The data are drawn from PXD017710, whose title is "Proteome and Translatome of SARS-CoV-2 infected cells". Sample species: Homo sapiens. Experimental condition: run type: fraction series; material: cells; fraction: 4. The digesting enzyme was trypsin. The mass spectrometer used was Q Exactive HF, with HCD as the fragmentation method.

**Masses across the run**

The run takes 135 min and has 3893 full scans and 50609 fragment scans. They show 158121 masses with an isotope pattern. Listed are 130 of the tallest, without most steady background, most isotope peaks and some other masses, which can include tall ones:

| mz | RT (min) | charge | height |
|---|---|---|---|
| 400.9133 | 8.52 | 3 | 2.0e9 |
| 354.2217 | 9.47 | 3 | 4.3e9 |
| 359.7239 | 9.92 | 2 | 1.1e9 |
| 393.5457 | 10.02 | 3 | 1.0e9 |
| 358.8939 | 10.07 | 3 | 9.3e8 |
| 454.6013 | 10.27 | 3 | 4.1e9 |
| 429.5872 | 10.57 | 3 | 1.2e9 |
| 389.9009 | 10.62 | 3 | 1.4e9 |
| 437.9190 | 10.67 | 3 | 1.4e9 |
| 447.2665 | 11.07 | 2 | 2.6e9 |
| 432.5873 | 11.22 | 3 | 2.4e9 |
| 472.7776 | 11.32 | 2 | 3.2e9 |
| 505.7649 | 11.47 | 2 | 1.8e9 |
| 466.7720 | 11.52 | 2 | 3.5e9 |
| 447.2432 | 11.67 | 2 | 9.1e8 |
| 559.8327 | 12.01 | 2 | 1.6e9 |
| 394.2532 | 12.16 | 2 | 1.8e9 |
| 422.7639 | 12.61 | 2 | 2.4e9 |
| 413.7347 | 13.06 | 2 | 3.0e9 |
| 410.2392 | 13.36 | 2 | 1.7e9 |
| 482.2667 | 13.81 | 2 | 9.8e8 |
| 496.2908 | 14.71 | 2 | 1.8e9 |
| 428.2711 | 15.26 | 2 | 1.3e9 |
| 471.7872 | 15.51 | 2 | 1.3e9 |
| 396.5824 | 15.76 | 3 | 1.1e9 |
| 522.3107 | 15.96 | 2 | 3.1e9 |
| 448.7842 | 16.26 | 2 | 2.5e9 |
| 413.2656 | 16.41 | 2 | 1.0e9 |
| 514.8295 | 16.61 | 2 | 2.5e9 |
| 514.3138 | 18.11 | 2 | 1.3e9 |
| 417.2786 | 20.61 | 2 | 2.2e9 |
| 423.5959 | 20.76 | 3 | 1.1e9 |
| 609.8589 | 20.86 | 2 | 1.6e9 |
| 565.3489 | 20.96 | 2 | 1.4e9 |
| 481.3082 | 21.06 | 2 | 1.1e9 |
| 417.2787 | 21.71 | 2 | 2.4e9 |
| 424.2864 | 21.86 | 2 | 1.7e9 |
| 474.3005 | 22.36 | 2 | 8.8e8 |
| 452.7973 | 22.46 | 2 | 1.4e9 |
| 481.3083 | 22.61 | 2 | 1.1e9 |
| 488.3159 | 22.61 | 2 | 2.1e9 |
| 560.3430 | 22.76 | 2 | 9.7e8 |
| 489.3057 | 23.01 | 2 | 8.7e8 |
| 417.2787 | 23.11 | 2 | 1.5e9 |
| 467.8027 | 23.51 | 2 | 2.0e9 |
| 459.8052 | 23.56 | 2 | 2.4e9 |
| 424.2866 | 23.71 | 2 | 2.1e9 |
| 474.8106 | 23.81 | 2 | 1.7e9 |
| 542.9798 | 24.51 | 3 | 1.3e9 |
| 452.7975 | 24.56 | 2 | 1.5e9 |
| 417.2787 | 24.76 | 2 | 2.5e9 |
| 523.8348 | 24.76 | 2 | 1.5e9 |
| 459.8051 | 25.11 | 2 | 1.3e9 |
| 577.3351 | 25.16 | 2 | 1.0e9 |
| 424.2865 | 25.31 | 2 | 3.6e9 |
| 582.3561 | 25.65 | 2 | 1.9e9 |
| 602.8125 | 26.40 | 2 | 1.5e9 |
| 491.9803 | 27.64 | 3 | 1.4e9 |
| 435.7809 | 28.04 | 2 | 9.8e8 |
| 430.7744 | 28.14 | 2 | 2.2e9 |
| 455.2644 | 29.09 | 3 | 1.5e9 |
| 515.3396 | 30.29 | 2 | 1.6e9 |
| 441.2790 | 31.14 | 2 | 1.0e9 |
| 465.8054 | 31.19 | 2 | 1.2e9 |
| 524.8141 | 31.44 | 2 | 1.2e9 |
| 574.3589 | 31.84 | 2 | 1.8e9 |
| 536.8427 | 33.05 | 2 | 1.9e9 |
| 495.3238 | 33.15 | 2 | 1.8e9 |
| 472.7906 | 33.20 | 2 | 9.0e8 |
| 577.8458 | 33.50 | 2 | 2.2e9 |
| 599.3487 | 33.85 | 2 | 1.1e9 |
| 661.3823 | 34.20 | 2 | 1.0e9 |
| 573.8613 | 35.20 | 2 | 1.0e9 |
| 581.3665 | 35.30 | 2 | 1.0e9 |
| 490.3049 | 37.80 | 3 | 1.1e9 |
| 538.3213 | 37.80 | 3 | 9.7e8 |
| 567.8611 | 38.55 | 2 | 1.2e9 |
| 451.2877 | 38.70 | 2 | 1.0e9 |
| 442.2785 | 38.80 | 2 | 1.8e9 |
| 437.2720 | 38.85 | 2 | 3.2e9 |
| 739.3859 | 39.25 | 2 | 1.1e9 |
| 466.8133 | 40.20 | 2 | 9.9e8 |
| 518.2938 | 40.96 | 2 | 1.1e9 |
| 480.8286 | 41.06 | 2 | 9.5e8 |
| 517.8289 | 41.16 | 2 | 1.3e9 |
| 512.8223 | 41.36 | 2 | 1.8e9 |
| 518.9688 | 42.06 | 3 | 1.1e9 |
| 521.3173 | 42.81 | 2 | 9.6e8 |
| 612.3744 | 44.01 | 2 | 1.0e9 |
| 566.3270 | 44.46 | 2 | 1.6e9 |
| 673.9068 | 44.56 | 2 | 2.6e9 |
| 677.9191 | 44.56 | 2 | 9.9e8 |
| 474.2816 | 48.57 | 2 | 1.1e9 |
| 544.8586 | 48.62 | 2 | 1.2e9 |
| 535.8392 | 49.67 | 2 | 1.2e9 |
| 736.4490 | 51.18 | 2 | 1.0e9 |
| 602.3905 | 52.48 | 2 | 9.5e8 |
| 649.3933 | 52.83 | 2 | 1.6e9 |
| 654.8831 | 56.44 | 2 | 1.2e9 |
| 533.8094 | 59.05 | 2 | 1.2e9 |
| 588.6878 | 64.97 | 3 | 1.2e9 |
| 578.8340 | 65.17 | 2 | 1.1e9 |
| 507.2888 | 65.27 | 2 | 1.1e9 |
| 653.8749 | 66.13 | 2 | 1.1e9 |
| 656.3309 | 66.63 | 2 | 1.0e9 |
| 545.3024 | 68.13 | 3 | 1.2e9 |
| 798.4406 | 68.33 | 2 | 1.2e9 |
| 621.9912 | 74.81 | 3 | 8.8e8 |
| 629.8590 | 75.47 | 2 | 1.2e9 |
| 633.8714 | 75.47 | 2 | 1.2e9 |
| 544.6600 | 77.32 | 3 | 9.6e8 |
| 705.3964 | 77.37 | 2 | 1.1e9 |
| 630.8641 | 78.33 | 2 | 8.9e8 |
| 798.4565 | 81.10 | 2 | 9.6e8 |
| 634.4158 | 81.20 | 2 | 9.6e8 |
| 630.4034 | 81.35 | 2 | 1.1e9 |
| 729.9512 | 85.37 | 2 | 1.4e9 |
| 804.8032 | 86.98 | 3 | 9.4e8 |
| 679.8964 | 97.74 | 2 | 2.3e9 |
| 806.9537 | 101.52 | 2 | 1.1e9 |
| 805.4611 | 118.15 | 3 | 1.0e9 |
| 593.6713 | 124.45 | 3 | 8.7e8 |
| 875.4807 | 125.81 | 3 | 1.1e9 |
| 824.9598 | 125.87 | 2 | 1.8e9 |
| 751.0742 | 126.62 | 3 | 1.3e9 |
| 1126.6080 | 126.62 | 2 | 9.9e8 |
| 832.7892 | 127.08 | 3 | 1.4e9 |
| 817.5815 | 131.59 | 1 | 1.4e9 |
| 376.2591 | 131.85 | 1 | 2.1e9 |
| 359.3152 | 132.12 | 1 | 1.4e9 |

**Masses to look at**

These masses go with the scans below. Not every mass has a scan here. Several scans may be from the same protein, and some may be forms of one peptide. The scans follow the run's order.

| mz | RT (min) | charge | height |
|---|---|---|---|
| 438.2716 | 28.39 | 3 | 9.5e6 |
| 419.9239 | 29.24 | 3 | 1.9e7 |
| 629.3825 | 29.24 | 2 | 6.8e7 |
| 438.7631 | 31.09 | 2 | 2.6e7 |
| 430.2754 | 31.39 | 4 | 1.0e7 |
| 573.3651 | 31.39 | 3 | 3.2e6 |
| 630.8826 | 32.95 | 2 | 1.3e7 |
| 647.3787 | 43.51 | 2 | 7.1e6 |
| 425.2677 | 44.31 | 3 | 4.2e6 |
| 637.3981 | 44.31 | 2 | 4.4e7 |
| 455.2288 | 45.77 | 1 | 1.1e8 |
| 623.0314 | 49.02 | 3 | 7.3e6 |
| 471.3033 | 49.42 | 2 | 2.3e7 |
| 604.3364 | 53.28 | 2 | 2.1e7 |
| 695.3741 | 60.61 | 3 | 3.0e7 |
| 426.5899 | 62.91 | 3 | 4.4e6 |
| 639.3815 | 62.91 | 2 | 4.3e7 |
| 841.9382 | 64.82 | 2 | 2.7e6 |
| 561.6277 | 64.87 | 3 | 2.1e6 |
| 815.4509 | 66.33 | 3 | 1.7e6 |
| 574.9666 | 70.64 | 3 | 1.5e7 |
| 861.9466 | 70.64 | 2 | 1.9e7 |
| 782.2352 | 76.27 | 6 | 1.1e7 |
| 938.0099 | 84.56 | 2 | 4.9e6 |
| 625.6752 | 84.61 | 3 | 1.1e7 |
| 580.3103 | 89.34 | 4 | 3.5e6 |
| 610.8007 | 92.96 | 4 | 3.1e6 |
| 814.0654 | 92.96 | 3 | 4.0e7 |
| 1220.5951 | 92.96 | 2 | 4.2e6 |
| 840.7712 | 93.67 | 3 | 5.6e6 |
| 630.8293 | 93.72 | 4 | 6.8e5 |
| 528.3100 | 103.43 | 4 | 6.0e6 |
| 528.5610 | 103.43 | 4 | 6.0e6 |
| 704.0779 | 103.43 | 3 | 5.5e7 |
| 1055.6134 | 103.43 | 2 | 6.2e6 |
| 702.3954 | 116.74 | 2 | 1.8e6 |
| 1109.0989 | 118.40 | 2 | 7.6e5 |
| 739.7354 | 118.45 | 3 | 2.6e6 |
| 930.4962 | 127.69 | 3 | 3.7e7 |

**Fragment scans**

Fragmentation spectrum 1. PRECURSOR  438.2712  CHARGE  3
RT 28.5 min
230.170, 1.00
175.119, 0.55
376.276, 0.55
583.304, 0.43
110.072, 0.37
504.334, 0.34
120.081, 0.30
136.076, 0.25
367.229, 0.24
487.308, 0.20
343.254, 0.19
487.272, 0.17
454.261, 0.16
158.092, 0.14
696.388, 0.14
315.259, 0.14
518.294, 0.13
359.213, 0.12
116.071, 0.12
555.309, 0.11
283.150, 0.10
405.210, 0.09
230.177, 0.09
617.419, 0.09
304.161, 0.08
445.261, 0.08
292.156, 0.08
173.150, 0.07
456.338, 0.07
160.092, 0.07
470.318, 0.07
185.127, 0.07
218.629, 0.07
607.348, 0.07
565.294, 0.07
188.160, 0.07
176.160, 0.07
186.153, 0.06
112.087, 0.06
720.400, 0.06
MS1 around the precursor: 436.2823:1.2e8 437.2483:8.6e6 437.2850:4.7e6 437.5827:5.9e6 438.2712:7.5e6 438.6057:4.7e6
Call: (tmt)-HSELLQK(tmt) (prob. 99%)
From: Small ribosomal subunit protein bS1m (MRPS28, Q9Y2Q9)
Annotation:
110.07: imm H
218.63: b2-H2O(2+)
230.17: whole tag
283.15: b3-H2O(2+)
292.16: b3(2+)
367.23: b1
376.28: y1
454.26: b2
487.31: y2-NH3
504.33: y2
555.31: a3
565.29: b3-H2O
583.30: b3
617.42: y3
696.39: b4

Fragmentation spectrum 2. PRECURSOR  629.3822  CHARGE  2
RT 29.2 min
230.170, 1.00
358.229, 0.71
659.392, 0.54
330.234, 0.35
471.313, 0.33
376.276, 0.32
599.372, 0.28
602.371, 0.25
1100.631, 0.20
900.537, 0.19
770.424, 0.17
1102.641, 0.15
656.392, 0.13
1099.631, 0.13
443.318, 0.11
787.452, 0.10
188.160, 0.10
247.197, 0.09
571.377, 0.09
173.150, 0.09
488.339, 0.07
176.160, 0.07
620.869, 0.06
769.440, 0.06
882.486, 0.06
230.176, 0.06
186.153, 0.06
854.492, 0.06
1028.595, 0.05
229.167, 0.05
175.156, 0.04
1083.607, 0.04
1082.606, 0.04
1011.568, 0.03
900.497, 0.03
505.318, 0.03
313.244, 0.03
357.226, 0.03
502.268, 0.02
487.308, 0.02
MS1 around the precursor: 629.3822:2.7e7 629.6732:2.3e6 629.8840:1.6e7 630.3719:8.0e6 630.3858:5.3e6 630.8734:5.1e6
Call: (tmt)-QLQGPEK(tmt) (prob. 99%)
From: Perilipin-3 (PLIN3, O60664)
Annotation:
230.17: whole tag
330.23: a1
358.23: b1
376.28: y1
443.32: a2
471.31: b2
487.31: y2-H2O
505.32: y2
571.38: a3
599.37: b3
602.37: y3
620.87: precursor-NH3(2+)
656.39: b4
659.39: y4
769.44: y5-H2O
770.42: y5-NH3
787.45: y5
854.49: a6
882.49: b6
900.54: y6

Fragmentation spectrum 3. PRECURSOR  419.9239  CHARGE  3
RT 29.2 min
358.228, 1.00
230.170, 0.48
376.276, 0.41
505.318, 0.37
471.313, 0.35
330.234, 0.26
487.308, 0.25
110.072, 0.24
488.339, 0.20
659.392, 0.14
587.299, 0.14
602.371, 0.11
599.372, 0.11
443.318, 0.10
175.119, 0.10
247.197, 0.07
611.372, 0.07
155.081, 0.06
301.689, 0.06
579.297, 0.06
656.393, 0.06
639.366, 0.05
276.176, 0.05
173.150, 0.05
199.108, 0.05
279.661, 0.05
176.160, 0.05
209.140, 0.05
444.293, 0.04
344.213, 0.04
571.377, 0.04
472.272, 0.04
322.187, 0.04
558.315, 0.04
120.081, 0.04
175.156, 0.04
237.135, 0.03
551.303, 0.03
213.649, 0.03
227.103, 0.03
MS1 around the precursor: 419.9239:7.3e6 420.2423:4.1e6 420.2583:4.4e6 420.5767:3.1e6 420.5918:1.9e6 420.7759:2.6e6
The same neutral mass as scan 2, at another charge and at about the same time. Shared peaks include that scan's b1, b2, b3, b4, y1, y2, y3 and y4.
Call: (tmt)-QLQGPEK(tmt) (prob. 99%)
From: Perilipin-3 (PLIN3, O60664)
Annotation:
155.08: internal GP
199.11: internal PE-CO
227.10: internal PE
230.17: whole tag
301.69: y3(2+)
330.23: a1
358.23: b1
376.28: y1
443.32: a2
471.31: b2
487.31: y2-H2O
505.32: y2
571.38: a3
599.37: b3
602.37: y3
639.37: b4-NH3
656.39: b4
659.39: y4

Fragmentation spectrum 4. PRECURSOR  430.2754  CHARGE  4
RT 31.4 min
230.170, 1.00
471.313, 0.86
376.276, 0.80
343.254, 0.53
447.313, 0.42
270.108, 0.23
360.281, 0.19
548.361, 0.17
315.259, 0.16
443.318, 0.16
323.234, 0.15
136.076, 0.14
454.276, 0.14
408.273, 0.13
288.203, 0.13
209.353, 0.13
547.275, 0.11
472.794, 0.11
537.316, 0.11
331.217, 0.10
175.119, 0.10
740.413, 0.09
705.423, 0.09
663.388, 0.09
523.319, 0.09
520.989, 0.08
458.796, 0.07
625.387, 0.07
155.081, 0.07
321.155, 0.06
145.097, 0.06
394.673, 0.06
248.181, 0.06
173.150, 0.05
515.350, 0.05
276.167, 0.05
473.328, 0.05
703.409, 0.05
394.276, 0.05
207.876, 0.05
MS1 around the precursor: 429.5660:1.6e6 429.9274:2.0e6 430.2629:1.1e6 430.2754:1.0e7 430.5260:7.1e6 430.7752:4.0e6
Call: (tmt)-K(tmt)VEEELRK(tmt) (prob. 98%)
From: General transcription factor 3C polypeptide 5 (GTF3C5, Q9Y5Q8)
Annotation:
230.17: whole tag
323.23: y3(2+)
376.28: y1
408.27: b3(2+)
472.79: b4(2+)
515.35: y2-NH3
537.32: b5(2+)

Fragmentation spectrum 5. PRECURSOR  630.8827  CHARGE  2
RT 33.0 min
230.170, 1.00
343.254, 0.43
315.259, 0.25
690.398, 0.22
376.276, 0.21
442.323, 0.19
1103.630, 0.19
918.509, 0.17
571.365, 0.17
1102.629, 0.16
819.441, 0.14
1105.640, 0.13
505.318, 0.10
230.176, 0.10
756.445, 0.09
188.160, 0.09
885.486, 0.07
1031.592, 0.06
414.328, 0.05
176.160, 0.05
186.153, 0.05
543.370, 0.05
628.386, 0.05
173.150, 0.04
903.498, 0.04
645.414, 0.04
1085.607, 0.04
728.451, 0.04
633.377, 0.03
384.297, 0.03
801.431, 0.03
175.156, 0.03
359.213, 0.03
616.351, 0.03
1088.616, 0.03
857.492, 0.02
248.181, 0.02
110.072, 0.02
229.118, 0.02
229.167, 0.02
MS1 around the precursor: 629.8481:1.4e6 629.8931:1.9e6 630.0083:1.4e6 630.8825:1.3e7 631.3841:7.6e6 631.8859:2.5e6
Call: (tmt)-LVEGQEK(tmt) (prob. 99%)
From: Perilipin-3 (PLIN3, O60664)
Annotation:
229.12: internal VE
230.17: whole tag
315.26: a1
343.25: b1
376.28: y1
414.33: a2
442.32: b2
505.32: y2
543.37: a3
571.37: b3
616.35: y3-NH3
628.39: b4
633.38: y3
690.40: y4
728.45: a5
756.45: b5
801.43: y5-H2O
819.44: y5
857.49: a6
885.49: b6
918.51: y6

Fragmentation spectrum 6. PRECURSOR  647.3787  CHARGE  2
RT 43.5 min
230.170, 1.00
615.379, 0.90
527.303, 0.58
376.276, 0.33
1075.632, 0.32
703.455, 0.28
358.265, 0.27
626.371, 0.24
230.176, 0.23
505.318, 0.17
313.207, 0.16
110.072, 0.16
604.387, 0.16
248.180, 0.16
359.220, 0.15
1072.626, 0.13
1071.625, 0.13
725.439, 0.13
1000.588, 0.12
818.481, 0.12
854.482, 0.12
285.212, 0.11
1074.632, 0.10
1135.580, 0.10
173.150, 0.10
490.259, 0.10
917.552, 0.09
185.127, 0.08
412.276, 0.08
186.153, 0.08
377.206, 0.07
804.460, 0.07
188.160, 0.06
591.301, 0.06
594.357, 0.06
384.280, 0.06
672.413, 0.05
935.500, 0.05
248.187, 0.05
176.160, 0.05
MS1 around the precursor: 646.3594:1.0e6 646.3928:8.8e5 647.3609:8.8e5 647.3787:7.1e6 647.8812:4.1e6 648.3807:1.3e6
Call: (tmt)-M(ox)VDVVEK(tmt) (prob. 99%)
From: DNA replication licensing factor MCM7 (MCM7, P33993)
Annotation:
230.17: whole tag
358.27: y1-H2O
376.28: y1
377.21: b1
412.28: b2-CH4SO
505.32: y2
527.30: b3-CH4SO
591.30: b3
604.39: y3
615.38: precursor-CH4SO(2+)
626.37: b4-CH4SO
703.46: y4
725.44: b5-CH4SO
818.48: y5
854.48: b6-CH4SO
917.55: y6

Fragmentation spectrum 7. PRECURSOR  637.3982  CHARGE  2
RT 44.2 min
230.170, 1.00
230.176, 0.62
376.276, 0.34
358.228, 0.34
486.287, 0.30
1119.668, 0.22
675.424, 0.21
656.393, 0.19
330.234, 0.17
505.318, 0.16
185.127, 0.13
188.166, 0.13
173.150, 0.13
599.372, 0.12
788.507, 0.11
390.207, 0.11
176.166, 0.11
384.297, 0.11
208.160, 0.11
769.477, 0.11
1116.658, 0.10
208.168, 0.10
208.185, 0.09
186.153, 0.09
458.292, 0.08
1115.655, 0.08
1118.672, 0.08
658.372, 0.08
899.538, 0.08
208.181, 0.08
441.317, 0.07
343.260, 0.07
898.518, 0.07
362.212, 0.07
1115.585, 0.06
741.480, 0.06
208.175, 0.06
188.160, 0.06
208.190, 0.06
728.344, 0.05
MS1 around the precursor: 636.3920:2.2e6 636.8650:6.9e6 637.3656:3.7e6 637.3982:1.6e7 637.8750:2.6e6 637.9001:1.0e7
Call: (tmt)-QQLGIEK(tmt) (prob. 95%); else (tmt)-QQLGLEK(tmt) (prob. 5%)
From: Large ribosomal subunit protein mL44 (MRPL44, Q9H9J2) (or a close relative)
Annotation, assuming the first:
230.17: whole tag
330.23: a1
358.23: b1
376.28: y1
458.29: a2
486.29: b2
505.32: y2
599.37: b3
656.39: b4
675.42: y4
741.48: a5
769.48: b5
788.51: y5
898.52: b6
899.54: y6-NH3

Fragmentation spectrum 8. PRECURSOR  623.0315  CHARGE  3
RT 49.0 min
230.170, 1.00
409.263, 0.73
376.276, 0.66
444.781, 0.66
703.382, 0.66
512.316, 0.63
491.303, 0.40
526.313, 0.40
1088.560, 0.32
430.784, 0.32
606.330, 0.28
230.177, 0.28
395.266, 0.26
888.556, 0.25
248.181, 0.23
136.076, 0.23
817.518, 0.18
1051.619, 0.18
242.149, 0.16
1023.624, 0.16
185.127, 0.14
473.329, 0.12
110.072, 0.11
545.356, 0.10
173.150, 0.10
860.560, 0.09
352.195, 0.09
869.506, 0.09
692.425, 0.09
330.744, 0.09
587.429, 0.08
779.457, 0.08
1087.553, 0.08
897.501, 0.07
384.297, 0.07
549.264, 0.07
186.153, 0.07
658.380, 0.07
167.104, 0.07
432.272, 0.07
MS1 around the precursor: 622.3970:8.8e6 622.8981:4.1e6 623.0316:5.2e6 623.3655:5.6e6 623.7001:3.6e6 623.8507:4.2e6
Call: (tmt)-K(tmt)TEAYLPDDK(tmt) (prob. 99%)
From: Protein transport protein Sec16A (SEC16A, O15027)
Annotation:
136.08: imm Y
230.17: whole tag
352.20: y4(2+)
376.28: y1
409.26: b3(2+)
444.78: b4(2+)
491.30: y2
526.31: b5(2+)
587.43: b1
606.33: y3
703.38: y4
817.52: b3
860.56: a4
888.56: b4
1023.62: a5
1051.62: b5

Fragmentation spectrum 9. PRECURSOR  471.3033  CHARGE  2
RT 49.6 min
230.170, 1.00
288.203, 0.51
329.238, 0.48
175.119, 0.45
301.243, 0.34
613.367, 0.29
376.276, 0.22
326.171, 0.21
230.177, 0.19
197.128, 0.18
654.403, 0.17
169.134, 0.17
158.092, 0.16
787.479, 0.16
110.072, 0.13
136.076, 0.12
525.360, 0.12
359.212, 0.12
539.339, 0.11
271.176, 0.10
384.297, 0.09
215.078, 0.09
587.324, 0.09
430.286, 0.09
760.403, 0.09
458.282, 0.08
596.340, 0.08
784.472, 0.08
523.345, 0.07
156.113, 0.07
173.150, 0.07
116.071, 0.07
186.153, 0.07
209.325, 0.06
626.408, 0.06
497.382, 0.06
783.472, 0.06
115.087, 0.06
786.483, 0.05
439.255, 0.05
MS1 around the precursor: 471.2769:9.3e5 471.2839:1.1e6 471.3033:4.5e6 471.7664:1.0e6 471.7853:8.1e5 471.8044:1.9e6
Call: unassigned

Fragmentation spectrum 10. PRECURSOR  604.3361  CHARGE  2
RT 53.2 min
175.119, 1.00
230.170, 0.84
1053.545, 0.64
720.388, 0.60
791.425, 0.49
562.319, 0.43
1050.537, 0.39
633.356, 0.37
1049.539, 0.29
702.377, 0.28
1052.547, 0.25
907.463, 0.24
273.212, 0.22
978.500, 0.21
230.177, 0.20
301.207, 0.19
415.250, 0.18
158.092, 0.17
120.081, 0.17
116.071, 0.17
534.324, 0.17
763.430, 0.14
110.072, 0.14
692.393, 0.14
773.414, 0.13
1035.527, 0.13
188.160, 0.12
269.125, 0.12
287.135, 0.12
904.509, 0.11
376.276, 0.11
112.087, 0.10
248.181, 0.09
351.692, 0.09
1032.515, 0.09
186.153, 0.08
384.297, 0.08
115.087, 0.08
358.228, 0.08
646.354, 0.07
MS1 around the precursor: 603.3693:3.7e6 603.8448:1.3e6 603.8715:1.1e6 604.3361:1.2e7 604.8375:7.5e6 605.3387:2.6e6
Call: (tmt)-AGGFASALER (prob. 99%)
From: Small ribosomal subunit protein bS1m (MRPS28, Q9Y2Q9)
Annotation:
112.09: imm R-NH3
120.08: imm F
158.09: y1-NH3
175.12: y1
230.17: whole tag
273.21: a1
287.14: y2-NH3
301.21: b1
358.23: b2
415.25: b3
534.32: a4
562.32: b4
633.36: b5
646.35: y6
692.39: a6
702.38: b6-H2O
720.39: b6
763.43: a7
773.41: b7-H2O
791.43: b7
904.51: b8
907.46: y9

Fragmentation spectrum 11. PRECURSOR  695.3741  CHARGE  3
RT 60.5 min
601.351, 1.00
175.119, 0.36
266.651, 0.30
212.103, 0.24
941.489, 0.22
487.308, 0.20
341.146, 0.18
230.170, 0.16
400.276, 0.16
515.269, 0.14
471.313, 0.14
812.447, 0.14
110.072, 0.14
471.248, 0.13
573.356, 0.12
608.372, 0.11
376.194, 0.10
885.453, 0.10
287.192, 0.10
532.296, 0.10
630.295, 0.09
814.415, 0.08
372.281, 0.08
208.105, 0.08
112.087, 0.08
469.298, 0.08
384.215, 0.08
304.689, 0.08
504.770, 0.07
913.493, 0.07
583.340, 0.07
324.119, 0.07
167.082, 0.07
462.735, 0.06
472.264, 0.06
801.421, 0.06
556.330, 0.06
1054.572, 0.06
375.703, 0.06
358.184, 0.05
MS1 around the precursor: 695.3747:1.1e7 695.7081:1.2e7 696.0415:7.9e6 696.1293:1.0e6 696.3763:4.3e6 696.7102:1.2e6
Call: (tmt)-GLSNPNELQAAIDSNRR (prob. 99%)
From: AT-rich interactive domain-containing protein 3A (ARID3A, Q99856)
Annotation:
112.09: imm R-NH3
175.12: y1
212.10: internal NP
230.17: whole tag
266.65: y4(2+)
287.19: b1
341.15: internal PNE
358.18: internal SNR
372.28: a2
400.28: b2
469.30: b3-H2O
487.31: b3
515.27: y4-NH3
532.30: y4
573.36: a4
583.34: b4-H2O
601.35: b4
630.30: y5-NH3
812.45: b6
814.42: y7-NH3
885.45: y8-NH3
913.49: a7
941.49: b7
1054.57: b8

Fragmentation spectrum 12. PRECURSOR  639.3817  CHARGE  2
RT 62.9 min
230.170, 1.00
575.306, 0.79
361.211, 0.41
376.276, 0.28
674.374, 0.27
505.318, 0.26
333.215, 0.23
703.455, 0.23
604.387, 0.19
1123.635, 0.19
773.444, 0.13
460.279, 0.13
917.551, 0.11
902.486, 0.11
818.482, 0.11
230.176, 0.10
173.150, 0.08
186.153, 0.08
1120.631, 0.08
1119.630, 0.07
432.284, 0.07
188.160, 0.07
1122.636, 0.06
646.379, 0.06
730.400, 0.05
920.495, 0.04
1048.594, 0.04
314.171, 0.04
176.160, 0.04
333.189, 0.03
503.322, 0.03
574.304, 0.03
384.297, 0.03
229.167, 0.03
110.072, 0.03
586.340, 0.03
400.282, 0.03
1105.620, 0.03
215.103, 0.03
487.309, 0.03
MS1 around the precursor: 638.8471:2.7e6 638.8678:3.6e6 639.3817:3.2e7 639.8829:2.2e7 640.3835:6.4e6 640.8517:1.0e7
Against scan 6, the neutral mass is about 15.99 Da lighter. The peaks in common include that scan's y1, y2, y3, y4, y5 and y6. Shifted by that mass: scan 6's b1 to 361.21, b3 to 575.31.
Call: (tmt)-MVDVVEK(tmt) (prob. 99%)
From: DNA replication licensing factor MCM7 (MCM7, P33993)
Annotation:
215.10: internal VD
230.17: whole tag
314.17: internal VDV
333.22: a1
361.21: b1
376.28: y1
432.28: a2
460.28: b2
487.31: y2-H2O
505.32: y2
575.31: b3
604.39: y3
646.38: a4
674.37: b4
703.46: y4
773.44: b5
818.48: y5
902.49: b6
917.55: y6

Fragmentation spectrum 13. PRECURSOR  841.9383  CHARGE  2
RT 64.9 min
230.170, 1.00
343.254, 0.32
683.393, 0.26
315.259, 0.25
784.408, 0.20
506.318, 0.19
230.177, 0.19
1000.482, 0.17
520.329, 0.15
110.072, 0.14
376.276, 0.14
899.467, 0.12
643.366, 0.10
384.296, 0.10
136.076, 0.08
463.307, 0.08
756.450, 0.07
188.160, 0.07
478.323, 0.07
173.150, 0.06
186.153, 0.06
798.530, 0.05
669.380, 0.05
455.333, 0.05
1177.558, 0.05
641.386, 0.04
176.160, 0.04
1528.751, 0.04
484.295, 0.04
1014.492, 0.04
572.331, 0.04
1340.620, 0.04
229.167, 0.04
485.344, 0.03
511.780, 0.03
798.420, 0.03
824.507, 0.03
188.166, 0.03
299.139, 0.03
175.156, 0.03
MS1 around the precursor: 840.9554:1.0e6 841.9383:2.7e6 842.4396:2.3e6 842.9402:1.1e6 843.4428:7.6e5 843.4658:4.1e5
Call: (tmt)-LYYDTDYGSK(tmt) (prob. 99%)
From: Something about silencing protein 10 (UTP3, Q9NQZ2)
Annotation:
136.08: imm Y
230.17: whole tag
315.26: a1
343.25: b1
376.28: y1
463.31: y2
478.32: a2
506.32: b2
520.33: y3
641.39: a3
669.38: b3
683.39: y4
784.41: b4
798.42: y5
899.47: y6
1000.48: b6
1014.49: y7
1177.56: y8
1340.62: y9

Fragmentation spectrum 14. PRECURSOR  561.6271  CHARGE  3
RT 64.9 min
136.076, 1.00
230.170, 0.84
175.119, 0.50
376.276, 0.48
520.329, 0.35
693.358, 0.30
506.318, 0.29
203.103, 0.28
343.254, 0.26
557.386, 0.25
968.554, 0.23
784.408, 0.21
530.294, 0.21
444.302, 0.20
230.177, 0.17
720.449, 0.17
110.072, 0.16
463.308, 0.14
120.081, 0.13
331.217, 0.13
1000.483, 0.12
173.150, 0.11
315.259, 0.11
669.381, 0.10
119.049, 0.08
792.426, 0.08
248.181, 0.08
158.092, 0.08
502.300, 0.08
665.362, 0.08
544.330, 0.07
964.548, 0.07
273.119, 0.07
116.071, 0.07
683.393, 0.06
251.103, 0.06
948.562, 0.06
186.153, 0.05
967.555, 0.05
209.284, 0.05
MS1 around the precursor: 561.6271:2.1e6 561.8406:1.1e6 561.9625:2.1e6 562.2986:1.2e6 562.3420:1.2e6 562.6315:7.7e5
The same neutral mass as scan 13, at another charge and at about the same time. Shared peaks include that scan's b2, b3, b4, b6, y1, y2, y3 and y4.
Call: (tmt)-LYYDTDYGSK(tmt) (prob. 99%)
From: Something about silencing protein 10 (UTP3, Q9NQZ2)
Annotation:
136.08: imm Y
230.17: whole tag
315.26: a1
343.25: b1
376.28: y1
463.31: y2
506.32: b2
520.33: y3
669.38: b3
683.39: y4
784.41: b4
1000.48: b6

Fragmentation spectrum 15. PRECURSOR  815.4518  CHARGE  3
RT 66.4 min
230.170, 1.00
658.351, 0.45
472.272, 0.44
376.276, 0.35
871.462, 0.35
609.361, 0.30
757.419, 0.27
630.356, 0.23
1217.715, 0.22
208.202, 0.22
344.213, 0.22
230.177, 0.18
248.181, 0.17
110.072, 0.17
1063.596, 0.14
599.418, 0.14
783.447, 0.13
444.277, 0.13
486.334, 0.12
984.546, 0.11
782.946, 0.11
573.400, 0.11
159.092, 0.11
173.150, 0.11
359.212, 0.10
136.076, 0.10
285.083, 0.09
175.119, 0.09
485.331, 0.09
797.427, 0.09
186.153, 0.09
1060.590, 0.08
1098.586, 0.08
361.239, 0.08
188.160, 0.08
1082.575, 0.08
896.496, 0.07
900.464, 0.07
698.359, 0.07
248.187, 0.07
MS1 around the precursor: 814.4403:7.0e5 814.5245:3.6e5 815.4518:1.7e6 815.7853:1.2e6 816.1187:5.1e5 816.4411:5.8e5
Call: (tmt)-NQWVNLNEPEEEK(tmt)K(tmt) (prob. 99%)
From: Protein transport protein Sec16A (SEC16A, O15027)
Annotation:
159.09: imm W
230.17: whole tag
344.21: b1
376.28: y1
444.28: a2
472.27: b2
609.36: y6(2+)
630.36: a3
658.35: b3
757.42: b4
871.46: b5
984.55: b6
1098.59: b7
1217.72: y6

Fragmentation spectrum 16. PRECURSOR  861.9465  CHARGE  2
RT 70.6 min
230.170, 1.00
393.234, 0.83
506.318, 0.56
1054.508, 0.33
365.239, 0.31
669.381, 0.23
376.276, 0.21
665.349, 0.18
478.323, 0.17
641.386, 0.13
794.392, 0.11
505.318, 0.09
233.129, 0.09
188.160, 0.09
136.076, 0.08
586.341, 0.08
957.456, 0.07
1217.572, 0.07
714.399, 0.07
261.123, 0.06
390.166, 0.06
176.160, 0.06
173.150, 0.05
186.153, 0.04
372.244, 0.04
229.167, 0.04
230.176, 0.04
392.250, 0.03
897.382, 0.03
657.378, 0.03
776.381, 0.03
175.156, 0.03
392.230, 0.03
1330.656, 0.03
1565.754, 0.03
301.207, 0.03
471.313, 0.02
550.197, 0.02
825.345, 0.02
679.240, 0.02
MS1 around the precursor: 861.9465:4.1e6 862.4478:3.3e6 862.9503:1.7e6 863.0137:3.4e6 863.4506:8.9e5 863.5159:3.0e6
Call: (tmt)-YLYPYEC(cam)EK(tmt) (prob. 99%)
From: AT-rich interactive domain-containing protein 3A (ARID3A, Q99856)
Annotation:
136.08: imm Y
230.17: whole tag
233.13: internal YP-CO
261.12: internal YP
365.24: a1
376.28: y1
390.17: internal PYE
393.23: b1
478.32: a2
505.32: y2
506.32: b2
550.20: internal PYEC(cam)
641.39: a3
665.35: y3
669.38: b3
679.24: internal PYEC(cam)E
776.38: y4-H2O
794.39: y4
957.46: y5
1054.51: y6
1217.57: y7
1330.66: y8

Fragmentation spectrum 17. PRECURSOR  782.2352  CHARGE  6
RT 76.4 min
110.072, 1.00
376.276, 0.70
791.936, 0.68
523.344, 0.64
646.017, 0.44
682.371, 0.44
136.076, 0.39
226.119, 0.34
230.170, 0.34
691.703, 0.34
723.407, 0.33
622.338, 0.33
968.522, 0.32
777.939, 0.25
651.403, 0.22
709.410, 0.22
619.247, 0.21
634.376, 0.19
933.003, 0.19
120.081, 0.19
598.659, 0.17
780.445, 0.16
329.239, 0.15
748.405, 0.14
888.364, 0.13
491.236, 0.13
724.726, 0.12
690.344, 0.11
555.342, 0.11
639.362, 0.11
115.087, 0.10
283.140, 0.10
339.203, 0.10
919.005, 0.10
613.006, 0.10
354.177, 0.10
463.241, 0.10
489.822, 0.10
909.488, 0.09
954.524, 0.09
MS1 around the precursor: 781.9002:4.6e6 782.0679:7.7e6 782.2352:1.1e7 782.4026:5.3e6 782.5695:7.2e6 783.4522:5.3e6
Call: (tmt)-VLGGQERPGPGPAHPGGAAHVAPQLQPPDHGDWTYEEQFK(tmt) picked at isotope +2 (prob. 90%)
From: AT-rich interactive domain-containing protein 3A (ARID3A, Q99856)
Annotation:
110.07: imm H
120.08: imm F
136.08: imm Y
226.12: internal PQ
230.17: whole tag
283.14: internal PGGA
329.24: b1
339.20: internal PQL
354.18: internal PGGAA
376.28: y1
491.24: internal PGGAAH
523.34: y2
598.66: b17(3+)
619.25: internal PPDHGD
622.34: b18(3+)
634.38: y3-NH3
639.36: b11(2+)
646.02: b19(3+)
651.40: y3
691.70: b20(3+)
723.41: b13(2+)
724.73: b21(3+)
748.41: b22(3+)
780.45: y4
791.94: b14(2+)
909.49: y5
933.00: b18(2+)
968.52: b19(2+)

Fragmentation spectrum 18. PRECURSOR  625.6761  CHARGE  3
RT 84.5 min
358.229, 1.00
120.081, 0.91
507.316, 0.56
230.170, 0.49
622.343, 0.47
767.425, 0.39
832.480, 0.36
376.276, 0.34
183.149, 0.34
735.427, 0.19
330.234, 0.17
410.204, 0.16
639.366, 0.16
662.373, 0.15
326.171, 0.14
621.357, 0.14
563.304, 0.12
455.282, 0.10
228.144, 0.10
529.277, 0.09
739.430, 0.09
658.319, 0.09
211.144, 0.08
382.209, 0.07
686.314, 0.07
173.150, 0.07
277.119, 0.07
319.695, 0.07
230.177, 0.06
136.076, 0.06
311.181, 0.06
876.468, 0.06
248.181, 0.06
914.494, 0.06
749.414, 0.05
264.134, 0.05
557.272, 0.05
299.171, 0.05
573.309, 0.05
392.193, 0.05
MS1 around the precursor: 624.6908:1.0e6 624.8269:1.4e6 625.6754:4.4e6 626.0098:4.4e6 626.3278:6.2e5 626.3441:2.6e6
Call: (tmt)-QPPSQFEPLDMK(tmt) (prob. 99%)
From: DNA replication licensing factor MCM7 (MCM7, P33993)
Annotation:
120.08: imm F
183.15: internal PL-CO
211.14: internal PL
230.17: whole tag
277.12: internal FE
326.17: internal PLD
330.23: a1
358.23: b1
376.28: y1
410.20: internal PPSQ
455.28: b2
507.32: y2
557.27: internal PPSQF
621.36: b4-H2O
622.34: y3
639.37: b4
686.31: internal PPSQFE
735.43: y4
739.43: a5
749.41: b5-H2O
767.43: b5
832.48: y5
914.49: b6

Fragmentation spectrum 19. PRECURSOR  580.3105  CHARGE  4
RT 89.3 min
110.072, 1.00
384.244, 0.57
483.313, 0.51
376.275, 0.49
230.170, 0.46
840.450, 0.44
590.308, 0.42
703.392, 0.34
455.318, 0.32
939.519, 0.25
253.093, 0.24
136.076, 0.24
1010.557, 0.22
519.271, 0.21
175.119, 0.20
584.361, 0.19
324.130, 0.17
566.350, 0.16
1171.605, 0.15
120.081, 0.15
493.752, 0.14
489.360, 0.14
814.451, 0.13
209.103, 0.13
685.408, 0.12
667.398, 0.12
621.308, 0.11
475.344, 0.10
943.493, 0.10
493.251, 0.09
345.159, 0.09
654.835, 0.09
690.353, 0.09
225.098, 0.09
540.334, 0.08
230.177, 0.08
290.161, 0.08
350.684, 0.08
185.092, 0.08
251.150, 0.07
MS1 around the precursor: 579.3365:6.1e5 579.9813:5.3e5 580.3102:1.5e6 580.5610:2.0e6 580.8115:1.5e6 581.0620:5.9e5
Call: (tmt)-PGVTTEEIDHAVHLAC(cam)IAR (prob. 99%)
From: Methionine aminopeptidase 1 (METAP1, P53582)
Annotation:
110.07: imm H
175.12: y1
209.10: internal HA
225.10: internal DH-CO
230.17: whole tag
251.15: internal HL
253.09: internal DH
324.13: internal DHA
345.16: internal LAC(cam)
384.24: b2
455.32: a3
483.31: b3
519.27: y4
566.35: b4-H2O
584.36: b4
590.31: y5
654.84: b10(2+)
667.40: b5-H2O
685.41: b5
690.35: b11(2+)
703.39: y6
814.45: b6
840.45: y7
939.52: y8
943.49: b7
1010.56: y9
1171.61: b9

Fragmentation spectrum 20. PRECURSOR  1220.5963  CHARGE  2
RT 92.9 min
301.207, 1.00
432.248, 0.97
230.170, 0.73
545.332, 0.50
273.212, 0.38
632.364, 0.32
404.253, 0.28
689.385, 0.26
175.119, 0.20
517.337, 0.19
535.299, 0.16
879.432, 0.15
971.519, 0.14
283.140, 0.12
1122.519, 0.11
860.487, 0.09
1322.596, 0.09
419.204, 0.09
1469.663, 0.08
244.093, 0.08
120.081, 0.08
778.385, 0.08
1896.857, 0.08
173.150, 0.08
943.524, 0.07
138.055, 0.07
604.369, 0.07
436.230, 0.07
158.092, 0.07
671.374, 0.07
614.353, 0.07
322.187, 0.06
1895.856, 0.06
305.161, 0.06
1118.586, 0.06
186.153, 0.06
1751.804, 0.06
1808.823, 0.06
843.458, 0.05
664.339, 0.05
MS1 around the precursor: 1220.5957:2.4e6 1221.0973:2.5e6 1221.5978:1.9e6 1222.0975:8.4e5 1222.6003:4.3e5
Call: (tmt)-AMLSGPGQFAENETNEVNFR (prob. 99%)
From: Elongin-C (ELOC, Q15369)
Annotation:
120.08: imm F
158.09: y1-NH3
175.12: y1
230.17: whole tag
244.09: internal EN
273.21: a1
283.14: internal PGQ
301.21: b1
305.16: y2-NH3
322.19: y2
404.25: a2
419.20: y3-NH3
432.25: b2
436.23: y3
517.34: a3
535.30: y4
545.33: b3
604.37: a4
614.35: b4-H2O
632.36: b4
664.34: y5
671.37: b5-H2O
689.39: b5
778.39: y6
843.46: b7
879.43: y7
943.52: a8
971.52: b8
1118.59: b9
1122.52: y9
1322.60: y11
1469.66: y12
1751.80: y15
1808.82: y16
1895.86: y17
1896.86: y17 13C

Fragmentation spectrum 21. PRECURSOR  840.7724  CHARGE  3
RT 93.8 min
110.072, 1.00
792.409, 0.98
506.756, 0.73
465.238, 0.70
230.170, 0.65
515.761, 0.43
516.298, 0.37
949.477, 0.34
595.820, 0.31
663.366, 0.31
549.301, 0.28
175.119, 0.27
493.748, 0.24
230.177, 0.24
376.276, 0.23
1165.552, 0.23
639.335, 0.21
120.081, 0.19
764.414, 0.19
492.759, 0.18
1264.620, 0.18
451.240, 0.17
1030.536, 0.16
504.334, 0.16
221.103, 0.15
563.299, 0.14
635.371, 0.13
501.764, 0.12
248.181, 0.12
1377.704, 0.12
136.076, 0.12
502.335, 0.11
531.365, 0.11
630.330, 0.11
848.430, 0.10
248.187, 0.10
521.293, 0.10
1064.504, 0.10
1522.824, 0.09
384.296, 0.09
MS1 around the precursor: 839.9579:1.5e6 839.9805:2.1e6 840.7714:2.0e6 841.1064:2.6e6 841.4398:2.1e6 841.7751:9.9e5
Call: (tmt)-SAQFEHTLLVTDTGC(cam)EILTR (prob. 99%)
From: Methionine aminopeptidase 1 (METAP1, P53582)
Annotation:
110.07: imm H
120.08: imm F
175.12: y1
230.17: whole tag
465.24: b6(2+)
502.34: y4
506.76: b7-H2O(2+)
515.76: b7(2+)
516.30: b3
563.30: b8-H2O(2+)
635.37: a4
663.37: b4
764.41: a5
792.41: b5
848.43: y7
949.48: y8
1064.50: y9
1165.55: y10
1264.62: y11
1377.70: y12

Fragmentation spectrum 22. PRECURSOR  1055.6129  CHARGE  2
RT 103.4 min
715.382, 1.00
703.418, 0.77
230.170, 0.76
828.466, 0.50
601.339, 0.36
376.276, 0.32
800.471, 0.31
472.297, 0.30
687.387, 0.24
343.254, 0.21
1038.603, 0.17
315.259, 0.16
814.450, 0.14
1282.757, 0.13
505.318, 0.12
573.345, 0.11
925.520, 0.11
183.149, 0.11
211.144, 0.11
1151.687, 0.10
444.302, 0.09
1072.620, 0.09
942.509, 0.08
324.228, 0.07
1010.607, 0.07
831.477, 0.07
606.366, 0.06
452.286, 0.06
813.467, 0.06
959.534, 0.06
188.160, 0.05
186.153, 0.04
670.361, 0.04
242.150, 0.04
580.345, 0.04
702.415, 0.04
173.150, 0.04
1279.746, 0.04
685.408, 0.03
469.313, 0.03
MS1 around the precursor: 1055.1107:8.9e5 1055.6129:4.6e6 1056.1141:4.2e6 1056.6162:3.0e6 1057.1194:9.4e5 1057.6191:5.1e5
Call: (tmt)-LEENLPILQQPTEK(tmt) (prob. 99%)
From: Perilipin-3 (PLIN3, O60664)
Annotation:
183.15: internal LP-CO
211.14: internal LP
230.17: whole tag
242.15: internal LQ
315.26: a1
324.23: internal LPI
343.25: b1
376.28: y1
444.30: a2
452.29: internal PILQ
472.30: b2
505.32: y2
573.35: a3
580.35: internal PILQQ
601.34: b3
606.37: y3
685.41: y4-H2O
687.39: a4
703.42: y4
715.38: b4
800.47: a5
813.47: y5-H2O
814.45: y5-NH3
828.47: b5
831.48: y5
925.52: b6
942.51: y6-NH3
959.53: y6
1010.61: a7
1038.60: b7
1072.62: y7
1151.69: b8
1279.75: b9
1282.76: y9

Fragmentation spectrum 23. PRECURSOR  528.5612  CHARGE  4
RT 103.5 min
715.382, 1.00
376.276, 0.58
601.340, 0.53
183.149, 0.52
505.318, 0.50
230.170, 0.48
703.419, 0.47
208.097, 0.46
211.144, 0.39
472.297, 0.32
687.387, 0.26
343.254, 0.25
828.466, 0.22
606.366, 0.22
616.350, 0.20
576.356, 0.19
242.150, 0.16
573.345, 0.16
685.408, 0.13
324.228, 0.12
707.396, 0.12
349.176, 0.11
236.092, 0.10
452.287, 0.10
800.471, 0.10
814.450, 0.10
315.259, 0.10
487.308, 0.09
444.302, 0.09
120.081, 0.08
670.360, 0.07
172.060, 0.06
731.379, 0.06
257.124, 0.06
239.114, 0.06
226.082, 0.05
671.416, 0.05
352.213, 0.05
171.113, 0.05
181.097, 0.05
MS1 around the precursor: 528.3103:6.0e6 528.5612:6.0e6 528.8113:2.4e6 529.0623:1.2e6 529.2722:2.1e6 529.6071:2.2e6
Call: (tmt)-LEENLPILQQPTEK(tmt) picked at isotope +1 (prob. 99%)
From: Perilipin-3 (PLIN3, O60664)
Annotation:
183.15: internal LP-CO
211.14: internal LP
230.17: whole tag
242.15: internal LQ
257.12: internal QQ
315.26: a1
324.23: internal LPI
343.25: b1
352.21: y4(2+)
376.28: y1
444.30: a2
452.29: internal PILQ
472.30: b2
487.31: y2-H2O
505.32: y2
573.35: a3
601.34: b3
606.37: y3
685.41: y4-H2O
687.39: a4
703.42: y4
715.38: b4
800.47: a5
814.45: y5-NH3
828.47: b5

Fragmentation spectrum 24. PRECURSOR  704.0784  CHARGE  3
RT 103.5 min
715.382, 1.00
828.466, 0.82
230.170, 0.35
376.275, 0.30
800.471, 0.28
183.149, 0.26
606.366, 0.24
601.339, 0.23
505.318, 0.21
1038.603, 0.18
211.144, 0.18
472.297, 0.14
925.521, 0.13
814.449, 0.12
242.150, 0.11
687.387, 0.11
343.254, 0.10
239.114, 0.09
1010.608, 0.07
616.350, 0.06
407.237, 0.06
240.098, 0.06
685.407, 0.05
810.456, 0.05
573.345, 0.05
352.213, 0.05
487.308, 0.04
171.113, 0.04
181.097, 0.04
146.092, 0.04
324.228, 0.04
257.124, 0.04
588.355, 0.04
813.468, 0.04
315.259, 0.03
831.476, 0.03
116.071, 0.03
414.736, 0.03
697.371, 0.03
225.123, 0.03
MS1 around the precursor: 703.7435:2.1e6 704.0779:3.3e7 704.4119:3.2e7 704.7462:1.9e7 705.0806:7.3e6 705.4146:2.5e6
Same neutral mass as scan 22, in a different charge state and at about the same time. The peaks in common include scan 22's b4, b5, b6, b7, y1, y2, y3 and y5.
Call: (tmt)-LEENLPILQQPTEK(tmt) (prob. 99%)
From: Perilipin-3 (PLIN3, O60664)
Annotation:
183.15: internal LP-CO
211.14: internal LP
230.17: whole tag
242.15: internal LQ
257.12: internal QQ
315.26: a1
324.23: internal LPI
343.25: b1
352.21: y4(2+)
376.28: y1
407.24: y5-H2O(2+)
472.30: b2
487.31: y2-H2O
505.32: y2
573.35: a3
588.36: y3-H2O
601.34: b3
606.37: y3
685.41: y4-H2O
687.39: a4
697.37: b4-H2O
715.38: b4
800.47: a5
810.46: b5-H2O
813.47: y5-H2O
814.45: y5-NH3
828.47: b5
831.48: y5
925.52: b6
1010.61: a7
1038.60: b7

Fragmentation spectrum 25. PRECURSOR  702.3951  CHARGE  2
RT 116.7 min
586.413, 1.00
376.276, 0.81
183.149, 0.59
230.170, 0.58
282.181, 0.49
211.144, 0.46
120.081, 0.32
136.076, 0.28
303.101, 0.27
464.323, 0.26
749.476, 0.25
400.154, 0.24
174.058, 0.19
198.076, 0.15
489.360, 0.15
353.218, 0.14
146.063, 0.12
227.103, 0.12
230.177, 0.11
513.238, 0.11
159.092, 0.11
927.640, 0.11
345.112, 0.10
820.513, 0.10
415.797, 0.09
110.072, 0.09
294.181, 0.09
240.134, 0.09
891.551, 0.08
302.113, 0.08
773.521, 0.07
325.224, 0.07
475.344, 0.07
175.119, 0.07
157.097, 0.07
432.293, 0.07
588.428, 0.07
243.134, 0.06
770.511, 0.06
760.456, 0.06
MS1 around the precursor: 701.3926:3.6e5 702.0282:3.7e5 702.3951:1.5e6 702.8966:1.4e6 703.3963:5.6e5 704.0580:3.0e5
Call: (ac)-MEPLAAYPLK(tmt) (prob. 99%)
From: Probable glutathione peroxidase 8 (GPX8, Q8TED1)
Annotation:
136.08: imm Y
146.06: a1
174.06: b1
183.15: internal PL-CO
211.14: internal PL
227.10: internal EP
230.17: whole tag
282.18: internal PLA
303.10: b2
353.22: internal PLAA
376.28: y1
400.15: b3
489.36: y2
513.24: b4
586.41: y3
749.48: y4
820.51: y5
891.55: y6

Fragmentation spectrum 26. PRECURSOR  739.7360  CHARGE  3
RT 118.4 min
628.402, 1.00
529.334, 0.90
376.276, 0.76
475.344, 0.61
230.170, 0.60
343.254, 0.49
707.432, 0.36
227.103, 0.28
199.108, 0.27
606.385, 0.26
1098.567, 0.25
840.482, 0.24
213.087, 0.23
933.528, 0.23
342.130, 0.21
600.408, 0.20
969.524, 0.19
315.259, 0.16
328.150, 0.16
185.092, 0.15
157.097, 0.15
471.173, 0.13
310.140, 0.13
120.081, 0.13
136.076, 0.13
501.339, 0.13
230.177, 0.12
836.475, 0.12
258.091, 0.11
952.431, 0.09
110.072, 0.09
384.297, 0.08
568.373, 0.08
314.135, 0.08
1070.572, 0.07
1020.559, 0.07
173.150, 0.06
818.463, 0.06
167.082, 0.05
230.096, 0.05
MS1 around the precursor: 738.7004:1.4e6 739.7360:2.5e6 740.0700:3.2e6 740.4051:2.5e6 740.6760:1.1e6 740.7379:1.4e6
Call: (tmt)-LWVPDEEVSPETMVK(tmt) (prob. 99%)
From: Sister chromatid cohesion protein PDS5 homolog B (PDS5B, Q9NTI5)
Annotation:
157.10: internal SP-CO
167.08: internal SP-H2O
185.09: internal SP
199.11: internal PE-CO
213.09: internal PD
227.10: internal PE
230.17: whole tag
310.14: internal PET-H2O
314.14: internal SPE
315.26: a1
328.15: internal PET
342.13: internal PDE
343.25: b1
376.28: y1
471.17: internal PDEE
475.34: y2
501.34: a2
529.33: b2
600.41: a3
606.39: y3
628.40: b3
707.43: y4
818.46: y5-H2O
836.48: y5
840.48: b5
933.53: y6
969.52: b6
1020.56: y7
1070.57: a7
1098.57: b7

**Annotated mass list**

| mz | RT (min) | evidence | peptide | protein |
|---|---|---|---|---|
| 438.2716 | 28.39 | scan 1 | (tmt)-HSELLQK(tmt) | MRPS28 |
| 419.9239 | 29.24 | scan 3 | (tmt)-QLQGPEK(tmt) | PLIN3 |
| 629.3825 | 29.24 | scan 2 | (tmt)-QLQGPEK(tmt) | PLIN3 |
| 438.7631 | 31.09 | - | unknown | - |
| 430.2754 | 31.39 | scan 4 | (tmt)-K(tmt)VEEELRK(tmt) | GTF3C5 |
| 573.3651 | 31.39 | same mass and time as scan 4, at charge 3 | (tmt)-K(tmt)VEEELRK(tmt) | GTF3C5 |
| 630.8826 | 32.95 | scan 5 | (tmt)-LVEGQEK(tmt) | PLIN3 |
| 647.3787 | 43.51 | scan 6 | (tmt)-M(ox)VDVVEK(tmt) | MCM7 |
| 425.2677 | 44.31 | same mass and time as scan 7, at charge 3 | (tmt)-QQLGIEK(tmt) | MRPL44 (or a close relative) |
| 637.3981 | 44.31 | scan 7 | (tmt)-QQLGIEK(tmt) | MRPL44 (or a close relative) |
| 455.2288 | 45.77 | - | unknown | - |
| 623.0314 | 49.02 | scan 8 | (tmt)-K(tmt)TEAYLPDDK(tmt) | SEC16A |
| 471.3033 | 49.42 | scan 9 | unknown | - |
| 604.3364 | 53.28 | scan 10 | (tmt)-AGGFASALER | MRPS28 |
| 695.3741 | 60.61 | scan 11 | (tmt)-GLSNPNELQAAIDSNRR | ARID3A |
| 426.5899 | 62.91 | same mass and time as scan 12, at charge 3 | (tmt)-MVDVVEK(tmt) | MCM7 |
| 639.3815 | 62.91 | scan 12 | (tmt)-MVDVVEK(tmt) | MCM7 |
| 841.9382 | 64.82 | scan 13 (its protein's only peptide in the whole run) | (tmt)-LYYDTDYGSK(tmt) | UTP3 (rests on one peptide) |
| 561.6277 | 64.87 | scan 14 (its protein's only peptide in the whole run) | (tmt)-LYYDTDYGSK(tmt) | UTP3 (rests on one peptide) |
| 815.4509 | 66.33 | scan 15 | (tmt)-NQWVNLNEPEEEK(tmt)K(tmt) | SEC16A |
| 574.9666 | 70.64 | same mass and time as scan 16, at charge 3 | (tmt)-YLYPYEC(cam)EK(tmt) | ARID3A |
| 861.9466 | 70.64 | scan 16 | (tmt)-YLYPYEC(cam)EK(tmt) | ARID3A |
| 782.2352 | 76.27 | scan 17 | (tmt)-VLGGQERPGPGPAHPGGAAHVAPQLQPPDHGDWTYEEQFK(tmt) picked at isotope +2 | ARID3A |
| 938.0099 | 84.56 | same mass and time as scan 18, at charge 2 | (tmt)-QPPSQFEPLDMK(tmt) | MCM7 |
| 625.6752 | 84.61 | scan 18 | (tmt)-QPPSQFEPLDMK(tmt) | MCM7 |
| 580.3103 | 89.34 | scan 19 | (tmt)-PGVTTEEIDHAVHLAC(cam)IAR | METAP1 |
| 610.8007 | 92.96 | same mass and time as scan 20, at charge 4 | (tmt)-AMLSGPGQFAENETNEVNFR | ELOC |
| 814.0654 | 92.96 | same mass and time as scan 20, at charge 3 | (tmt)-AMLSGPGQFAENETNEVNFR | ELOC |
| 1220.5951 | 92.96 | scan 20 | (tmt)-AMLSGPGQFAENETNEVNFR | ELOC |
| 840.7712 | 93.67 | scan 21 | (tmt)-SAQFEHTLLVTDTGC(cam)EILTR | METAP1 |
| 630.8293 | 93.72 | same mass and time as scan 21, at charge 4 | (tmt)-SAQFEHTLLVTDTGC(cam)EILTR | METAP1 |
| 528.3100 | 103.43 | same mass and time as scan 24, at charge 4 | (tmt)-LEENLPILQQPTEK(tmt) | PLIN3 |
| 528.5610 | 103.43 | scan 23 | (tmt)-LEENLPILQQPTEK(tmt) picked at isotope +1 | PLIN3 |
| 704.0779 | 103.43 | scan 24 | (tmt)-LEENLPILQQPTEK(tmt) | PLIN3 |
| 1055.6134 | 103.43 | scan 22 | (tmt)-LEENLPILQQPTEK(tmt) | PLIN3 |
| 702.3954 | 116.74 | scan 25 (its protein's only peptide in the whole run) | (ac)-MEPLAAYPLK(tmt) | GPX8 (rests on one peptide) |
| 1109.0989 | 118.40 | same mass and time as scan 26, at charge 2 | (tmt)-LWVPDEEVSPETMVK(tmt) | PDS5B |
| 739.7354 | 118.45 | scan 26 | (tmt)-LWVPDEEVSPETMVK(tmt) | PDS5B |
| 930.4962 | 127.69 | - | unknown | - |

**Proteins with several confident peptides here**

- Scans 1 and 10: 2 peptides of Small ribosomal subunit protein bS1m (MRPS28, Q9Y2Q9). These scans cover residues 49-65 of its 187 residues.
- Scans 2, 3, 5, 22, 23 and 24: 3 peptides of Perilipin-3 (PLIN3, O60664). These scans cover residues 103-116, 290-296 and 308-314 of its 434 residues.
- Scans 6, 12 and 18: 2 peptides of DNA replication licensing factor MCM7 (MCM7, P33993). These scans cover residues 546-557 and 621-627 of its 719 residues.
- Scans 8 and 15: 2 peptides of Protein transport protein Sec16A (SEC16A, O15027). These scans cover residues 2118-2127 and 2138-2151 of its 2357 residues.
- Scans 11, 16 and 17: 3 peptides of AT-rich interactive domain-containing protein 3A (ARID3A, Q99856). These scans cover residues 191-230, 321-329 and 331-347 of its 593 residues.
- Scans 19 and 21: 2 peptides of Methionine aminopeptidase 1 (METAP1, P53582). These scans cover residues 159-177 and 354-373 of its 386 residues.